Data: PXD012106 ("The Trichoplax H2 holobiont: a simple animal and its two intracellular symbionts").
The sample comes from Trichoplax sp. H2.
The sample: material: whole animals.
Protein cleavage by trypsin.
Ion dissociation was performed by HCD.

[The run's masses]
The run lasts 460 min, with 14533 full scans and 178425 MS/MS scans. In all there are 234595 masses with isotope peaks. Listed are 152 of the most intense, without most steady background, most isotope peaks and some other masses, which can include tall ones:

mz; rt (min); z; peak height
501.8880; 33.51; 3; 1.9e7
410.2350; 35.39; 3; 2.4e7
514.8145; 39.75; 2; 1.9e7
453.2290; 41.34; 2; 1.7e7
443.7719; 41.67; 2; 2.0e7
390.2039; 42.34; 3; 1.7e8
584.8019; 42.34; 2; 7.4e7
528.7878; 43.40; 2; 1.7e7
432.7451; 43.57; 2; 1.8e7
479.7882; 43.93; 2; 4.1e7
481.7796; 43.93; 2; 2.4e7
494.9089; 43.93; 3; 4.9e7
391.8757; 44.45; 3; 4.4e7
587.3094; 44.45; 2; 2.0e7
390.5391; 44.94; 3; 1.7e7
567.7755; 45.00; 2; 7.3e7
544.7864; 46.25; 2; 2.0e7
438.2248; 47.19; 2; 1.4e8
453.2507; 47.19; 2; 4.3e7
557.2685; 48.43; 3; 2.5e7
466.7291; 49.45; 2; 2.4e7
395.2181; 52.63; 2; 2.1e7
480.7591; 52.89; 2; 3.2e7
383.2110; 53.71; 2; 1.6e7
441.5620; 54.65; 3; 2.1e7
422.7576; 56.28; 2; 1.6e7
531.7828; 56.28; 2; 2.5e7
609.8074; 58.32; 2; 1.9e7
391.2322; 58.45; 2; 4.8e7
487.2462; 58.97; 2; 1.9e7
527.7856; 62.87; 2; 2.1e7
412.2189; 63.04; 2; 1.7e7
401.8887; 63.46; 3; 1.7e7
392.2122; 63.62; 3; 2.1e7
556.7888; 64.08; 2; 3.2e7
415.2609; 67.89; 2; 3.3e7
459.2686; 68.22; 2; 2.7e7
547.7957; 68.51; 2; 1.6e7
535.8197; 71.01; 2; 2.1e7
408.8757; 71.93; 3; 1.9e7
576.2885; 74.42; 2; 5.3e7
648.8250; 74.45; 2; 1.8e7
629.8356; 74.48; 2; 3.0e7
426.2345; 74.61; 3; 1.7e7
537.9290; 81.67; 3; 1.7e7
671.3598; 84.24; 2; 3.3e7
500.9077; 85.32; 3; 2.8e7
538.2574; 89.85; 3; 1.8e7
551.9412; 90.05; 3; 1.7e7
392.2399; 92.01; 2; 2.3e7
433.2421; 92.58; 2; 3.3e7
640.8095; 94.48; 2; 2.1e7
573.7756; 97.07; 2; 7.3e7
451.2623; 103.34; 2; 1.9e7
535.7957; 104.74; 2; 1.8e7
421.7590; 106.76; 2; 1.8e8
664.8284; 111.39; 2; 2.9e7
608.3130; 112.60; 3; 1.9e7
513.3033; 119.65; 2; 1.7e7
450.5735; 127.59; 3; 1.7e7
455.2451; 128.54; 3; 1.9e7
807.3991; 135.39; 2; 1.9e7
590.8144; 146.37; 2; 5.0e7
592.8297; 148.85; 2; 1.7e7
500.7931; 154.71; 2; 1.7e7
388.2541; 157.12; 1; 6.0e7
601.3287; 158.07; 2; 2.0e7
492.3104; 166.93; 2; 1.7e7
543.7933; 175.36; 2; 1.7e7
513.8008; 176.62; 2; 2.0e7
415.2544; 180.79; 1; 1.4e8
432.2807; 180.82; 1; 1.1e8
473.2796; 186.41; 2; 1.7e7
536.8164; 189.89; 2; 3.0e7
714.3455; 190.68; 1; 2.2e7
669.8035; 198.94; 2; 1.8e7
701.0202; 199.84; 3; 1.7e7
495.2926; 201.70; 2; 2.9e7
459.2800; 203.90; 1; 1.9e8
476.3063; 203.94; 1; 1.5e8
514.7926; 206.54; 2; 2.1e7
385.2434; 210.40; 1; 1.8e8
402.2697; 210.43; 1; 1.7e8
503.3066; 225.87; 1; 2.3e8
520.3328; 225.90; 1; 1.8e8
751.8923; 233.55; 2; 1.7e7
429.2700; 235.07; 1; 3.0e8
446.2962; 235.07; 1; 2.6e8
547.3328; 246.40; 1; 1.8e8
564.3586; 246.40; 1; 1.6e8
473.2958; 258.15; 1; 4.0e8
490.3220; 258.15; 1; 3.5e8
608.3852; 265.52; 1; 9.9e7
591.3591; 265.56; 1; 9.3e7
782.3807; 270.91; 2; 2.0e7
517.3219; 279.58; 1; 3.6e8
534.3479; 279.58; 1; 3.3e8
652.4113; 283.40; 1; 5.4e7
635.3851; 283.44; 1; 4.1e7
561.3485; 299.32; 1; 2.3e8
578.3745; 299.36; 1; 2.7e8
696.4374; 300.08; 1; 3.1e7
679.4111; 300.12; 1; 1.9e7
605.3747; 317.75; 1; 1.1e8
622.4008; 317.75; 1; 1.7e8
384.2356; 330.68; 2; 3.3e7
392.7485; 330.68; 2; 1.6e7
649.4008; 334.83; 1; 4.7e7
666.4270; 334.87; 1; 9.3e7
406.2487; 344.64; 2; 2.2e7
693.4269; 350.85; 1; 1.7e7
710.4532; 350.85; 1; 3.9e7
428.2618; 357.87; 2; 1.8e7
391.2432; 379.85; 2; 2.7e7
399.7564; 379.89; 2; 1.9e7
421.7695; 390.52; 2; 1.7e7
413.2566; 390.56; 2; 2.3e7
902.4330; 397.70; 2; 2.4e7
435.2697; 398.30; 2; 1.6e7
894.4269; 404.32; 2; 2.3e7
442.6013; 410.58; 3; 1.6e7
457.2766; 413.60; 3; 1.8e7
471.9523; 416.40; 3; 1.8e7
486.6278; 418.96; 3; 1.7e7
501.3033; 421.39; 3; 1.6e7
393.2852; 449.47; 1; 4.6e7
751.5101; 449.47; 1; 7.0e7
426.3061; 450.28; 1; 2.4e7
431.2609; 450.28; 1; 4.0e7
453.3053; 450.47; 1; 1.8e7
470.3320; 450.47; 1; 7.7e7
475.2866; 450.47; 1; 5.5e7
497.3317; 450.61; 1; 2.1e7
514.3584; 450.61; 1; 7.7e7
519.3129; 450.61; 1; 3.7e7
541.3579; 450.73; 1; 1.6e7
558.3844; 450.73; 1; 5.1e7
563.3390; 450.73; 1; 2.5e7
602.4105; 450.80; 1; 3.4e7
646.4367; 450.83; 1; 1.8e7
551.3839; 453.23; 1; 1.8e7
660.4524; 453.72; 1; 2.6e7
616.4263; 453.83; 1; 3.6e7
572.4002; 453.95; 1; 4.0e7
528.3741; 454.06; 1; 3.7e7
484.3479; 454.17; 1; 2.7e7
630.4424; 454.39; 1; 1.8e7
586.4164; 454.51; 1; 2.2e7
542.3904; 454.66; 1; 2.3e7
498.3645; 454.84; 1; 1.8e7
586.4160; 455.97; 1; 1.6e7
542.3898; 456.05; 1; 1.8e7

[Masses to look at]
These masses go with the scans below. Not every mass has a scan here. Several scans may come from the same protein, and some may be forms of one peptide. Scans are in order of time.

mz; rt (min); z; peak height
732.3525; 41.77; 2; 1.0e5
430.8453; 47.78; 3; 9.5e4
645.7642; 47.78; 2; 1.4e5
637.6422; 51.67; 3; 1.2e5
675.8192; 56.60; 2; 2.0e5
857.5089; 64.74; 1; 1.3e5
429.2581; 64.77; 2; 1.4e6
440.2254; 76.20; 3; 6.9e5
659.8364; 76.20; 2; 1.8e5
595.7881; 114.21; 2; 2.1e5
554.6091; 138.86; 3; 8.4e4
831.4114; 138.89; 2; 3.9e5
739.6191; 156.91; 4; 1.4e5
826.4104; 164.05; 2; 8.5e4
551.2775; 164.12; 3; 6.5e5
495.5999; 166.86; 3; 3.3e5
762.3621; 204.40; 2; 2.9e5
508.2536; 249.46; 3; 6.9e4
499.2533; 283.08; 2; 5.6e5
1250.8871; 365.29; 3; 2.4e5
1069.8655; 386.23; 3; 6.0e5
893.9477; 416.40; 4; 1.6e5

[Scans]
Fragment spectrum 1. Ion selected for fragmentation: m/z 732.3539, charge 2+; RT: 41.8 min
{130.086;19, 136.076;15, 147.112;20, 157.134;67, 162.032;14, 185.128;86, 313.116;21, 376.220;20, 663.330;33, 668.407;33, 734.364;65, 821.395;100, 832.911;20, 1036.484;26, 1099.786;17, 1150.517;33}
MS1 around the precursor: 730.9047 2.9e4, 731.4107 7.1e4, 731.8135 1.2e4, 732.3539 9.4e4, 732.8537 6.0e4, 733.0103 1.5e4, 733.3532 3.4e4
Assigned peaks: 821.395 (y9) | 185.128 (b2) | 157.134 (a2) | 734.364 (y8) | 1150.517 (y12) | 663.330 (y7) | 1036.484 (y11) | 147.112 (y1) | 376.220 (y4) | 130.086 (y1-NH3)
Match: LAENSQSAGTEAASK, near certain
From: non-specific serine/threonine protein kinase (TRIADDRAFT_57612, B3RZX8, Trichoplax adhaerens)

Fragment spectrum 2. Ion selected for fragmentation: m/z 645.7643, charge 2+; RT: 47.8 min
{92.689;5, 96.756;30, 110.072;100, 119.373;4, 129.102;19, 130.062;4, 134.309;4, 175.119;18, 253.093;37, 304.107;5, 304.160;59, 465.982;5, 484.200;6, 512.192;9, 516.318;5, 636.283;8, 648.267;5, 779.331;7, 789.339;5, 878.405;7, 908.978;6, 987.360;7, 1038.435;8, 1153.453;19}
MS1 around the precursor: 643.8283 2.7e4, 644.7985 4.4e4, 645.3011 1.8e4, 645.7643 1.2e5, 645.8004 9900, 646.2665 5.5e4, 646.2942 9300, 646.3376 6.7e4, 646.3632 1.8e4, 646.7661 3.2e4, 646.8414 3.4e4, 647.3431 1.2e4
Assigned peaks: 110.072 (H immonium) | 304.160 (y2) | 253.093 (b2) | 1153.453 (y9) | 175.119 (y1) | 512.192 (b4) | 1038.435 (y8) | 779.331 (y6) | 878.405 (y7) | 987.360 (b8) | 484.200 (a4)
Match: HDC[Carbamidomethyl]VISC[Carbamidomethyl]DER, near certain
From: RNA polymerase II subunit A C-terminal domain phosphatase SSU72 (TRIADDRAFT_26378, B3S0A9, Trichoplax adhaerens)

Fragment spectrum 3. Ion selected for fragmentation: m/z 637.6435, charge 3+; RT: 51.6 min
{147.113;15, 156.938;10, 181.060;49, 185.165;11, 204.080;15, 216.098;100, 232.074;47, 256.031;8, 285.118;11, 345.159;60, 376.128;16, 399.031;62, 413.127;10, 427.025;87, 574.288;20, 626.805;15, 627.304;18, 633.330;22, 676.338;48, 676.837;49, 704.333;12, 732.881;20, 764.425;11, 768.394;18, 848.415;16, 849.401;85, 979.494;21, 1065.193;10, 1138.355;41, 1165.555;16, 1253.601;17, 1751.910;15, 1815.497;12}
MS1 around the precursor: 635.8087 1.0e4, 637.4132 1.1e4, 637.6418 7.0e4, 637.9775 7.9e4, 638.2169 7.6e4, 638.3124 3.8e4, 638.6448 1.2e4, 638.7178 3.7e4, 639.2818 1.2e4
Assigned peaks: 216.098 (b2) | 345.159 (int C[Carbamidomethyl]AI) | 676.837 (y14^2+i) | 676.338 (y14^2) | 574.288 (y12-H2O^2) | 732.881 (y15^2) | 627.304 (y13^2+i) | 768.394 (y16^2) | 376.128 (b3) | 848.415 (y17^2) | 147.113 (y1) | 626.805 (y13^2)
Match: SQC[Carbamidomethyl]AIVSGESGAGKTETTK, near certain
From: Unconventional myosin-X (TRIADDRAFT_54062, B3RR02, Trichoplax adhaerens)

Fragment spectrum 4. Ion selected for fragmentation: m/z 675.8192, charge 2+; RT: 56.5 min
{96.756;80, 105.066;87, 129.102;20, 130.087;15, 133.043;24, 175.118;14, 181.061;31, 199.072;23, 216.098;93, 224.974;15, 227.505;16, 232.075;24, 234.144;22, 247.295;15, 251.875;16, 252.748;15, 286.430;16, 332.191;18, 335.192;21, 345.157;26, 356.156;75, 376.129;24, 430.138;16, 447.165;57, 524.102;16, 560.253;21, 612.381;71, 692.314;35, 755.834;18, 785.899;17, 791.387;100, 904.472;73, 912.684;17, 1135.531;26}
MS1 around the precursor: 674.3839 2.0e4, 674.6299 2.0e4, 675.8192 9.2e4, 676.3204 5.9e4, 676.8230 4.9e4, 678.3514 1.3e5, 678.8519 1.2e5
Assigned peaks: 791.387 (y9) | 216.098 (b2) | 904.472 (y10) | 447.165 (b4) | 692.314 (y8) | 345.157 (int C[Carbamidomethyl]AI) | 1135.531 (y12) | 376.129 (b3) | 133.043 (C(cam) immonium) | 232.075 (int C[Carbamidomethyl]A) | 199.072 (b2-NH3) | 560.253 (b5) | 129.102 (y1-H2O) | 332.191 (y4) | 430.138 (b4-NH3) | 130.087 (y1-NH3)
Match: SQC[Carbamidomethyl]AIVSGESGAGK, very likely
From: Unconventional myosin-X (TRIADDRAFT_54062, B3RR02, Trichoplax adhaerens)

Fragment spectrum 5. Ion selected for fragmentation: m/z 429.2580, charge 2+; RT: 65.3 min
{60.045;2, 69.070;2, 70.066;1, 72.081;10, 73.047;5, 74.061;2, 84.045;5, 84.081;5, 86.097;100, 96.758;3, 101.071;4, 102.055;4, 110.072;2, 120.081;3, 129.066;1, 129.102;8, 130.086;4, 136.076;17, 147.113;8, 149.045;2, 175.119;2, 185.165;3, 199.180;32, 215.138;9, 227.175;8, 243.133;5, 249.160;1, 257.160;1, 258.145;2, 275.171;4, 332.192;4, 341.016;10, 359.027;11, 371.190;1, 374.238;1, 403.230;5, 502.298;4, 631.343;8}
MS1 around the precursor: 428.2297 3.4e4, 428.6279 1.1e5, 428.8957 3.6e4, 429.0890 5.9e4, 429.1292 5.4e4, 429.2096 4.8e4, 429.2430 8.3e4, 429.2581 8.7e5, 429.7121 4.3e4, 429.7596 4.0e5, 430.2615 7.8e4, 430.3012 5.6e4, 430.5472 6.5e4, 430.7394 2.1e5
Assigned peaks: 86.097 (L/I immonium) | 199.180 (a2) | 72.081 (V immonium) | 215.138 (int IE-CO) | 631.343 (y6) | 147.113 (y1) | 129.102 (y1-H2O) | 227.175 (b2) | 84.081 (K-NH3 immonium) | 403.230 (y4) | 243.133 (int IE) | 84.045 (E-H2O immonium) | 101.071 (Q immonium) | 502.298 (y5) | 275.171 (y2) | 102.055 (E immonium) | 332.192 (y3) | 130.086 (y1-NH3) | 258.145 (y2-NH3) | 129.066 (int AG) | 257.160 (y2-H2O)
Match: IIEVAGQK, near certain
From: Ras-related protein Rab-14 (TRIADDRAFT_49865, B3RN97, Trichoplax adhaerens)

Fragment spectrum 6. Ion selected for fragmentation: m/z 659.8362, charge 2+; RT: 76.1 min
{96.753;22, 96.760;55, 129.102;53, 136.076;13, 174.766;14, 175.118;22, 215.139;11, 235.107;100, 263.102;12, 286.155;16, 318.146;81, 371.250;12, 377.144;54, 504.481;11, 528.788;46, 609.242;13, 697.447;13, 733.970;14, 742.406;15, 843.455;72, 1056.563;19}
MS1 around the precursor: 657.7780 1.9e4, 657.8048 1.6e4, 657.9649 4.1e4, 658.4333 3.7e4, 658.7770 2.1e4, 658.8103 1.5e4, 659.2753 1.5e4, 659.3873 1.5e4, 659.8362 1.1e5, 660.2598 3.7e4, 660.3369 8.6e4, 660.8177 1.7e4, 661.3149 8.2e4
Assigned peaks: 235.107 (a2) | 843.455 (y8) | 377.144 (b4) | 129.102 (y1-H2O) | 528.788 (y11^2) | 1056.563 (y11) | 742.406 (y7) | 263.102 (b2)
Match: DFGGVTSGPPEKK, very likely
From: Very long-chain specific acyl-CoA dehydrogenase, mitochondrial (TRIADDRAFT_23854, B3RUI6, Trichoplax adhaerens)

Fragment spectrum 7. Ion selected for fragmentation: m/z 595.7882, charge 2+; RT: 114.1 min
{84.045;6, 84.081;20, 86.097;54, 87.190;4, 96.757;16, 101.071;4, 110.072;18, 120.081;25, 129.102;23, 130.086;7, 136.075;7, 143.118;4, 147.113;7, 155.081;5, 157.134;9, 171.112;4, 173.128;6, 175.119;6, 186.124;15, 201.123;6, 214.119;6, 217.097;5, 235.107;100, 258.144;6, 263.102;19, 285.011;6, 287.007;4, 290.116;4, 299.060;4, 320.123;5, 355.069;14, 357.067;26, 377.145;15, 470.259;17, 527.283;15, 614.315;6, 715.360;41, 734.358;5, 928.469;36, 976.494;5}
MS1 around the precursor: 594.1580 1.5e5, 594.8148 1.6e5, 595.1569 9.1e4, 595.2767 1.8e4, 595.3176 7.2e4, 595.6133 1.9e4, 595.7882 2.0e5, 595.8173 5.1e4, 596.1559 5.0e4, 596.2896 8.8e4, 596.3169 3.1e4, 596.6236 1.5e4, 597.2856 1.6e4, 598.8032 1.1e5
Compared with scan 6, this peptide measures about 128.10 Da lighter. Shared peaks include scan 6's b2 and b4. Shifted by that mass: scan 6's y7 to 614.315 (y6 here), y8 to 715.360 (y7 here), y11 to 928.469 (y10 here).
Assigned peaks: 235.107 (a2) | 715.360 (y7) | 928.469 (y10) | 120.081 (F immonium) | 129.102 (y1-H2O) | 84.081 (K-NH3 immonium) | 263.102 (b2) | 470.259 (y4) | 377.145 (b4) | 527.283 (y5) | 130.086 (y1-NH3) | 147.113 (y1) | 214.119 (int GGV) | 84.045 (E-H2O immonium) | 201.123 (int VT) | 614.315 (y6) | 258.144 (y2-H2O) | 173.128 (int VT-CO) | 320.123 (b3) | 155.081 (int GP)
Match: DFGGVTSGPPEK, near certain
From: Very long-chain specific acyl-CoA dehydrogenase, mitochondrial (TRIADDRAFT_23854, B3RUI6, Trichoplax adhaerens)

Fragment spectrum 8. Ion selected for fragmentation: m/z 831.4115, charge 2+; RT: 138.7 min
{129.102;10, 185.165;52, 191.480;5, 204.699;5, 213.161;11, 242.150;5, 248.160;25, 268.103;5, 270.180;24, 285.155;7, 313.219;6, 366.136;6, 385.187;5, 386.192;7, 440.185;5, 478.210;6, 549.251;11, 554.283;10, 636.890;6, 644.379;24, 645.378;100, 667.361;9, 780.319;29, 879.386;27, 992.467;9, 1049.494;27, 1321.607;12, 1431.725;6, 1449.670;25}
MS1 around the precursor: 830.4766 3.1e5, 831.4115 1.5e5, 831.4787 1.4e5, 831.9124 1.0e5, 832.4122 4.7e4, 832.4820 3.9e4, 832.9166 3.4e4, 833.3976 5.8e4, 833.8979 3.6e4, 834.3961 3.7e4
Assigned peaks: 185.165 (a2) | 780.319 (y7) | 1049.494 (y10) | 879.386 (y8) | 248.160 (y2) | 1449.670 (y15) | 270.180 (b3) | 1321.607 (y13) | 213.161 (b2) | 549.251 (y5) | 129.102 (y1-H2O) | 992.467 (y9) | 478.210 (y4) | 242.150 (int IGA)
Match: VIGAGSQGIVC[Carbamidomethyl]AADDTK, near certain
From: Stress-activated protein kinase JNK (TRIADDRAFT_30150, B3S6T0, Trichoplax adhaerens)

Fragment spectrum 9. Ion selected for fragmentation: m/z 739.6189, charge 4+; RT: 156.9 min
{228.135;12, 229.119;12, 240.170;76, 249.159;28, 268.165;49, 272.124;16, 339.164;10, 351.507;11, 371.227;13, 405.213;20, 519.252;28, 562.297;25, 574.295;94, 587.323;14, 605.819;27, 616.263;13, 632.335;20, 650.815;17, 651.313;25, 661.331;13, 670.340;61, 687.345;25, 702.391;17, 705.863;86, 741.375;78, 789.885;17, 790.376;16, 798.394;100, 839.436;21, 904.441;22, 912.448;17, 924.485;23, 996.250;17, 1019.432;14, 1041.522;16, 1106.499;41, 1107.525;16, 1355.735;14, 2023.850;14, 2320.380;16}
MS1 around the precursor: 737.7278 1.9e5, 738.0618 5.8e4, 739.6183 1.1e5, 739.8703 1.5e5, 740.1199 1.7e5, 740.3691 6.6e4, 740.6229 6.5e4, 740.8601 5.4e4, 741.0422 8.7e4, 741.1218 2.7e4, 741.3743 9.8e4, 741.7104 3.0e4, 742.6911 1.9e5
Assigned peaks: 798.394 (y15^2) | 574.295 (y5) | 705.863 (y13^2) | 741.375 (y14^2) | 670.340 (y12^2) | 249.159 (a2) | 519.252 (b4) | 605.819 (y11^2) | 562.297 (y10^2) | 839.436 (y7) | 405.213 (b3) | 632.335 (b5) | 702.391 (y6) | 912.448 (y17^2) | 789.885 (y15-NH3^2) | 272.124 (int AAE) | 661.331 (y12-H2O^2) | 229.119 (int LD) | 228.135 (int NI)
Match: IYQNIQDGSLDLNAAESGVQHKPTNSR, near certain
From: Ras-related protein Rab-14 (TRIADDRAFT_49865, B3RN97, Trichoplax adhaerens)

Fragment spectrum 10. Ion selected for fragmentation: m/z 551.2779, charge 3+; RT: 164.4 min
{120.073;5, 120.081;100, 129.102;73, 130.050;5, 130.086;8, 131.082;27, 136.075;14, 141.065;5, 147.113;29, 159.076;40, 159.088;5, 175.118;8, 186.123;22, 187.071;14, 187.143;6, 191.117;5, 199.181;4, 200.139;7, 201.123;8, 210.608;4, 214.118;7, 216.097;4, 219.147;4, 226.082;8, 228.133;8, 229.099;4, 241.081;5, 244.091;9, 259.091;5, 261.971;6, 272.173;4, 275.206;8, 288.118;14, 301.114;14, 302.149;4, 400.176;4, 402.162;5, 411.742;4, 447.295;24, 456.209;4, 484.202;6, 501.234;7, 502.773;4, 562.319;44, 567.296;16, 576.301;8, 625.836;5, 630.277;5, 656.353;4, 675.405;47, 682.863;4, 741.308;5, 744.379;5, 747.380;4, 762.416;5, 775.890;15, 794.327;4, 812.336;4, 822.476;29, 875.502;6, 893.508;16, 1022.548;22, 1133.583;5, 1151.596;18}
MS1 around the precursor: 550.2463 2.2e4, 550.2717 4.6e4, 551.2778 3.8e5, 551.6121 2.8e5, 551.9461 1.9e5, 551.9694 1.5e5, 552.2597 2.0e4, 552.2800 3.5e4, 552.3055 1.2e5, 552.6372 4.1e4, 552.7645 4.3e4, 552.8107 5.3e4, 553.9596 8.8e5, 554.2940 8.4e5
Assigned peaks: 120.081 (F immonium) | 129.102 (y1-H2O) | 675.405 (y6) | 562.319 (y5) | 159.076 (b2) | 822.476 (y7) | 147.113 (y1) | 131.082 (a2) | 447.295 (y4) | 1022.548 (y9) | 186.123 (int NV-CO) | 1151.596 (y10) | 893.508 (y8) | 567.296 (y10-H2O^2) | 775.890 (y14^2) | 187.071 (int GE) | 301.114 (int GEN) | 288.118 (b3) | 244.091 (int EN) | 576.301 (y10^2) | 130.086 (y1-NH3) | 275.206 (y2) | 226.082 (int EN-H2O) | 214.118 (int NV) | 501.234 (b5) | 200.139 (int AK) | 484.202 (b5-NH3) | 875.502 (y8-H2O) | 241.081 (int EE-H2O) | 259.091 (int EE) | 141.065 (b2-H2O) | 402.162 (b4) | 630.277 (b6) | 1133.583 (y10-H2O) | 741.308 (b7-H2O) | 625.836 (y11^2) | 682.863 (y12^2) | 411.742 (y7^2) | 812.336 (b8-H2O) | 747.380 (y13^2) | 502.773 (y9-H2O^2) | 216.097 (int EN-CO)
Match: TGENVEEAFLDTAKK, near certain
From: Ras-related protein Rab-14 (TRIADDRAFT_49865, B3RN97, Trichoplax adhaerens)

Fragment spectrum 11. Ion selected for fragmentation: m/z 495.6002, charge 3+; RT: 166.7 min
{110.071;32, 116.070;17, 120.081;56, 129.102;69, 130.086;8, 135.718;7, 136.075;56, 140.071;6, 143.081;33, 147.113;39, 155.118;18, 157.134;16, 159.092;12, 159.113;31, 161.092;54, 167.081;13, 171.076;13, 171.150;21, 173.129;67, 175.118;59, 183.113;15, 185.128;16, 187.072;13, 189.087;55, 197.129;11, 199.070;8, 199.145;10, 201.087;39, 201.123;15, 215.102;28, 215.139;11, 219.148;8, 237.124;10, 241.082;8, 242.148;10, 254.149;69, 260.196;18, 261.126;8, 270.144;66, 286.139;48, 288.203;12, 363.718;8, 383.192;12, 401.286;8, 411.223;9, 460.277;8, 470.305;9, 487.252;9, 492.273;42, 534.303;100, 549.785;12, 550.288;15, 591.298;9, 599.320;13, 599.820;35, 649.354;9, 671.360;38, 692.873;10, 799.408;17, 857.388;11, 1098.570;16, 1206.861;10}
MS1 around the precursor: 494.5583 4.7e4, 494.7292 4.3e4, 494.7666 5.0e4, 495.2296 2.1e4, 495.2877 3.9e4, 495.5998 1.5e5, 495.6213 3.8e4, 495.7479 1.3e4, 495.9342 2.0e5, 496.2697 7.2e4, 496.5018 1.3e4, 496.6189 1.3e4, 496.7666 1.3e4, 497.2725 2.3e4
Assigned peaks: 534.303 (y4) | 270.144 (b3-H2O) | 175.118 (y1) | 136.075 (Y immonium) | 189.087 (b2) | 161.092 (a2) | 286.139 (int VDA) | 492.273 (y8^2) | 671.360 (y5) | 110.071 (H immonium) | 1098.570 (y9) | 550.288 (y9^2+i) | 599.320 (y10^2) | 171.076 (b2-H2O) | 549.785 (y9^2)
Match: TSVVDALQHPYVR, near certain
From: Stress-activated protein kinase JNK (TRIADDRAFT_30150, B3S6T0, Trichoplax adhaerens)

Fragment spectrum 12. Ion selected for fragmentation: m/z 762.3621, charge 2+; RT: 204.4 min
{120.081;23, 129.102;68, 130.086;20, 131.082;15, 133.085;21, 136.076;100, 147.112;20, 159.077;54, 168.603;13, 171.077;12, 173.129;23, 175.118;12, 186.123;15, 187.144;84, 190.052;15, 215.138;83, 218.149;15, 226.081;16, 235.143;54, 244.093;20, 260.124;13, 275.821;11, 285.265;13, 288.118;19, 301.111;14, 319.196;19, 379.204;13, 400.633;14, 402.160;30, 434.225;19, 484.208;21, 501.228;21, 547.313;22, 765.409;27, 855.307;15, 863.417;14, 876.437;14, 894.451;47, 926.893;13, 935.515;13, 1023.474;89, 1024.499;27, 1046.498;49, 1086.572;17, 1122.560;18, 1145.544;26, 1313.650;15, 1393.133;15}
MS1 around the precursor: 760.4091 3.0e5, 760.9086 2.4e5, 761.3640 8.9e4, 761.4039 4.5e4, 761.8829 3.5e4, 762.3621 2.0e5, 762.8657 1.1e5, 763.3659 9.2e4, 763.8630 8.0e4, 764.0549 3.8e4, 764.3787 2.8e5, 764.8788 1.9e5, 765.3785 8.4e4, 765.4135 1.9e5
Against scan 10, this peptide measures about 128.10 Da lighter. Shared peaks include scan 10's b2, b3, b4, b5 and y1. Moved by the same mass: that scan's y4 to 319.196 (y3 here), y5 to 434.225 (y4 here), y6 to 547.313 (y5 here), y8 to 765.409 (y7 here), y9 to 894.451 (y8 here).
Assigned peaks: 129.102 (y1-H2O) | 159.077 (b2) | 894.451 (y8) | 402.160 (b4) | 765.409 (y7) | 120.081 (F immonium) | 547.313 (y5) | 501.228 (b5) | 484.208 (b5-NH3) | 147.112 (y1) | 130.086 (y1-NH3) | 288.118 (b3) | 434.225 (y4) | 319.196 (y3) | 1122.560 (y10) | 218.149 (y2) | 131.082 (a2) | 876.437 (y8-H2O) | 301.111 (int GEN) | 260.124 (a3)
Match: TGENVEEAFLDTAK, near certain
From: Ras-related protein Rab-14 (TRIADDRAFT_49865, B3RN97, Trichoplax adhaerens)

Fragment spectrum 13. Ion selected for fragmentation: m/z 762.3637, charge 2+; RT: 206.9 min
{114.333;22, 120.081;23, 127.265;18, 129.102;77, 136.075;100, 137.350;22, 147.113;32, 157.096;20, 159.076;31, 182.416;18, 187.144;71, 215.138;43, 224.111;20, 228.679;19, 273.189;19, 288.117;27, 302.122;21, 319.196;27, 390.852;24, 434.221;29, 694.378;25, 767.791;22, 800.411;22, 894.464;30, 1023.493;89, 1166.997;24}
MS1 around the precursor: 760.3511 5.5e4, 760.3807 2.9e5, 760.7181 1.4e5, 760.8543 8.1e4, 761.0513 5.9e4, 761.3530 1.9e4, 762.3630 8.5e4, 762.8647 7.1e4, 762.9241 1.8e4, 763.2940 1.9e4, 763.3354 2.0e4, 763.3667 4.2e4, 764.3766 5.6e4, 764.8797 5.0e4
Same precursor as scan 12, but 2 min later. The peaks in common include scan 12's b2, b3, y1, y3, y4 and y8.
Assigned peaks: 1023.493 (y9) | 129.102 (y1-H2O) | 147.113 (y1) | 159.076 (b2) | 894.464 (y8) | 434.221 (y4) | 319.196 (y3) | 288.117 (b3) | 694.378 (y6) | 120.081 (F immonium)
Match: TGENVEEAFLDTAK, near certain
From: Ras-related protein Rab-14 (TRIADDRAFT_49865, B3RN97, Trichoplax adhaerens)

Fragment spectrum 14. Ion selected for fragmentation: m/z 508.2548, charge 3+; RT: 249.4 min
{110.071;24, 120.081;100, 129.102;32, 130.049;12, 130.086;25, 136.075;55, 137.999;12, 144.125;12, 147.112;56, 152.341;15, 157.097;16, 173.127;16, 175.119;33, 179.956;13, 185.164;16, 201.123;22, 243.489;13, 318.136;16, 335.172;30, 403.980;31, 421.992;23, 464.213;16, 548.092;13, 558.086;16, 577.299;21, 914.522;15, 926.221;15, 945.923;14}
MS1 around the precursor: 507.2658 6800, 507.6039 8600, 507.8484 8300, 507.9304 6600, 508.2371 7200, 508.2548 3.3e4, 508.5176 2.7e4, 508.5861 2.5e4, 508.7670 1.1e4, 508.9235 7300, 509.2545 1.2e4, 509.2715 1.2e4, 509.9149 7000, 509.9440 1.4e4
Assigned peaks: none
Match: not identified

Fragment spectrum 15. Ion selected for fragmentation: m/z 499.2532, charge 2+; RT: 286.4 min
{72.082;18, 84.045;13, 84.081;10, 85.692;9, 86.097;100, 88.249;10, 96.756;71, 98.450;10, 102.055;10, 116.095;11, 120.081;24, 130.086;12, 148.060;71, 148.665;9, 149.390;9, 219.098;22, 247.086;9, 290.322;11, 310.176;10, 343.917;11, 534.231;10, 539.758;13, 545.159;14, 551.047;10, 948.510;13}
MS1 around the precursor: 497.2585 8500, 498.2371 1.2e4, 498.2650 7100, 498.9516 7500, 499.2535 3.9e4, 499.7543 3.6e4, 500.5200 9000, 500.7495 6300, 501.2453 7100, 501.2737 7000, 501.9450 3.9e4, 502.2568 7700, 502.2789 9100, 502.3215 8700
Assigned peaks: 86.097 (L/I immonium) | 72.082 (V immonium) | 84.045 (Q-NH3 immonium) | 130.086 (y1-NH3) | 310.176 (y2) | 84.081 (K-NH3 immonium)
Match: TMQDLVYK, long shot
From: RING-type domain-containing protein (TRIADDRAFT_28240, B3S391, Trichoplax adhaerens), if the peptide is right

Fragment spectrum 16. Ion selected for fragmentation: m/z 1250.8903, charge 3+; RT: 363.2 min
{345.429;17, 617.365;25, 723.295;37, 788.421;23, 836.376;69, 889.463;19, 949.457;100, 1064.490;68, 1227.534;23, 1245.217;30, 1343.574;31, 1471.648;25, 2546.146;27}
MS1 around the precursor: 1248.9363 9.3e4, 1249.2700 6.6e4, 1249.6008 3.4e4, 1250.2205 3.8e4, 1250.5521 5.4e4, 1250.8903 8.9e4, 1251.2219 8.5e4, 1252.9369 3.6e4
Assigned peaks: 949.457 (b9) | 1064.490 (b10) | 1471.648 (y27-NH3^2)
Match: GSKAHYFSADSHEDC[Carbamidomethyl]SQWLASLHSVMAADASEVR isolated at M+1, long shot or GSKAHYFSADSHEDC[Carbamidomethyl]SQ[Deamidated]WLASLHSVMAADASEVR, long shot
The 1 Da shift has two readings: isotope or deamidation.
From: Unconventional myosin-X (TRIADDRAFT_54062, B3RR02, Trichoplax adhaerens), if the peptide is right

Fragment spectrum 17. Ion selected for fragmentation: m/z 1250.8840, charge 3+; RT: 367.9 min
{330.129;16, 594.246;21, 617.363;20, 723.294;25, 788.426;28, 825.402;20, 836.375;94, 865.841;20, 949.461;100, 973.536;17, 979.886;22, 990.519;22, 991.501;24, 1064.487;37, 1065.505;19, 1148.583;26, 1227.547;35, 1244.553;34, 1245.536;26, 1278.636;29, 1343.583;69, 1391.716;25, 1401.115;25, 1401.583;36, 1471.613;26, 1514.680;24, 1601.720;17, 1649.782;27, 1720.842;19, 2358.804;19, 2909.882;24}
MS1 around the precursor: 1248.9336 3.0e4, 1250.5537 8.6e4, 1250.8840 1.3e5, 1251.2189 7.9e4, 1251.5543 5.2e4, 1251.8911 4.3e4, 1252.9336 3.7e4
Assigned peaks: none
Match: unidentified

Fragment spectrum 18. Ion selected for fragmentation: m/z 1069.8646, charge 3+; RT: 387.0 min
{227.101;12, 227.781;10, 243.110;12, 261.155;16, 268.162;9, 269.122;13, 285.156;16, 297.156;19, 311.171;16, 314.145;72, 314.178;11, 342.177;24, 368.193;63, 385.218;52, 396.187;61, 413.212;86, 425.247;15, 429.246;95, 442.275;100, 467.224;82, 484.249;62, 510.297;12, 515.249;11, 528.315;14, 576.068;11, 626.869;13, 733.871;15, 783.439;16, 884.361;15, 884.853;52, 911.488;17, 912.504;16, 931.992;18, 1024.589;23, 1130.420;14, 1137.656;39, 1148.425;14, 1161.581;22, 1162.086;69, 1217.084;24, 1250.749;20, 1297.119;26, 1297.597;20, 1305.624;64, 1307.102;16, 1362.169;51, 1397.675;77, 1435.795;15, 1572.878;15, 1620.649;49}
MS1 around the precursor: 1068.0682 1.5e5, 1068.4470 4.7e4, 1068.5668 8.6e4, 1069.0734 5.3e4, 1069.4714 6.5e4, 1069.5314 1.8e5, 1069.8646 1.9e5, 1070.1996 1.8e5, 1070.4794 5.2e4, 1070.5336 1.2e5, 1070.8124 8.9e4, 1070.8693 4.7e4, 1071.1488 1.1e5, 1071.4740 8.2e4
Assigned peaks: none
Match: no reliable match

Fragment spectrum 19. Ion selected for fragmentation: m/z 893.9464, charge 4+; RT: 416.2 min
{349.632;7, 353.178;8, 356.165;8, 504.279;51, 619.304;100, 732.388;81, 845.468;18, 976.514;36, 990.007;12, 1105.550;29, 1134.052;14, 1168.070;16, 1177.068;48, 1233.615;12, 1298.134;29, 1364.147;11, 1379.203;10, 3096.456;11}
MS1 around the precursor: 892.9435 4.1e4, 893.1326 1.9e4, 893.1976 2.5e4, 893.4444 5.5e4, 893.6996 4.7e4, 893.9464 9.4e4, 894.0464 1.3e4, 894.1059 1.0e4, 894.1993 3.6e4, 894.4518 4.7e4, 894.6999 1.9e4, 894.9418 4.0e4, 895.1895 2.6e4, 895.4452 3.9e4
Assigned peaks: none
Match: no confident match

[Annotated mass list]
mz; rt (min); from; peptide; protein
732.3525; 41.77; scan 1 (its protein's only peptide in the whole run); LAENSQSAGTEAASK; non-specific serine/threonine protein kinase (B3RZX8) (rests on one peptide)
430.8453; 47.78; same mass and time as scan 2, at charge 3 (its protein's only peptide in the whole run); HDC[Carbamidomethyl]VISC[Carbamidomethyl]DER; RNA polymerase II subunit A C-terminal domain phosphatase SSU72 (B3S0A9) (rests on one peptide)
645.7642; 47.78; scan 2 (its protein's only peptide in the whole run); HDC[Carbamidomethyl]VISC[Carbamidomethyl]DER; RNA polymerase II subunit A C-terminal domain phosphatase SSU72 (B3S0A9) (rests on one peptide)
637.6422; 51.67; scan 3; SQC[Carbamidomethyl]AIVSGESGAGKTETTK; Unconventional myosin-X (B3RR02)
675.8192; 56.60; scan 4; SQC[Carbamidomethyl]AIVSGESGAGK; Unconventional myosin-X (B3RR02)
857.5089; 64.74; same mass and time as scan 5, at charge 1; IIEVAGQK; Ras-related protein Rab-14 (B3RN97)
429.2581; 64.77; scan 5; IIEVAGQK; Ras-related protein Rab-14 (B3RN97)
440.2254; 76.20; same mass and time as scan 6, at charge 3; DFGGVTSGPPEKK; Very long-chain specific acyl-CoA dehydrogenase, mitochondrial (B3RUI6)
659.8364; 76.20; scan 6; DFGGVTSGPPEKK; Very long-chain specific acyl-CoA dehydrogenase, mitochondrial (B3RUI6)
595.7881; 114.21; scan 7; DFGGVTSGPPEK; Very long-chain specific acyl-CoA dehydrogenase, mitochondrial (B3RUI6)
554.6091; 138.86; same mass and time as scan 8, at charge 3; VIGAGSQGIVC[Carbamidomethyl]AADDTK; Stress-activated protein kinase JNK (B3S6T0)
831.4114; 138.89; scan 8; VIGAGSQGIVC[Carbamidomethyl]AADDTK; Stress-activated protein kinase JNK (B3S6T0)
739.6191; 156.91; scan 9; IYQNIQDGSLDLNAAESGVQHKPTNSR; Ras-related protein Rab-14 (B3RN97)
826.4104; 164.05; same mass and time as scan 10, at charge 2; TGENVEEAFLDTAKK; Ras-related protein Rab-14 (B3RN97)
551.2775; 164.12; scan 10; TGENVEEAFLDTAKK; Ras-related protein Rab-14 (B3RN97)
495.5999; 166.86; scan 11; TSVVDALQHPYVR; Stress-activated protein kinase JNK (B3S6T0)
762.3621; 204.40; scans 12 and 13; TGENVEEAFLDTAK; Ras-related protein Rab-14 (B3RN97)
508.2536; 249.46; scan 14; unknown; -
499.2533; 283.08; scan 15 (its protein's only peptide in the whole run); TMQDLVYK (only a guess); RING-type domain-containing protein (B3S391), if the peptide is right (rests on one peptide)
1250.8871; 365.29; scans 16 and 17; GSKAHYFSADSHEDC[Carbamidomethyl]SQWLASLHSVMAADASEVR isolated at M+1 (only a guess); Unconventional myosin-X (B3RR02), if the peptide is right
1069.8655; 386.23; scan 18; unknown; -
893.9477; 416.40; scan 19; unknown; -

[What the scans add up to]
- Scans 3 and 4: 2 peptides of Unconventional myosin-X (TRIADDRAFT_54062, B3RR02, Trichoplax adhaerens). These scans cover residues 150-168 of its 1522 residues. Scan 16 may belong here too.
- Scans 5, 9, 10, 12 and 13: 4 peptides of Ras-related protein Rab-14 (TRIADDRAFT_49865, B3RN97, Trichoplax adhaerens). These scans cover residues 53-60 and 158-199 of its 217 residues.
- Scans 6 and 7: 2 peptides of Very long-chain specific acyl-CoA dehydrogenase, mitochondrial (TRIADDRAFT_23854, B3RUI6, Trichoplax adhaerens). These scans cover residues 237-249 of its 604 residues.
- Scans 8 and 11: 2 peptides of Stress-activated protein kinase JNK (TRIADDRAFT_30150, B3S6T0, Trichoplax adhaerens). These scans cover residues 23-39 and 305-317 of its 363 residues.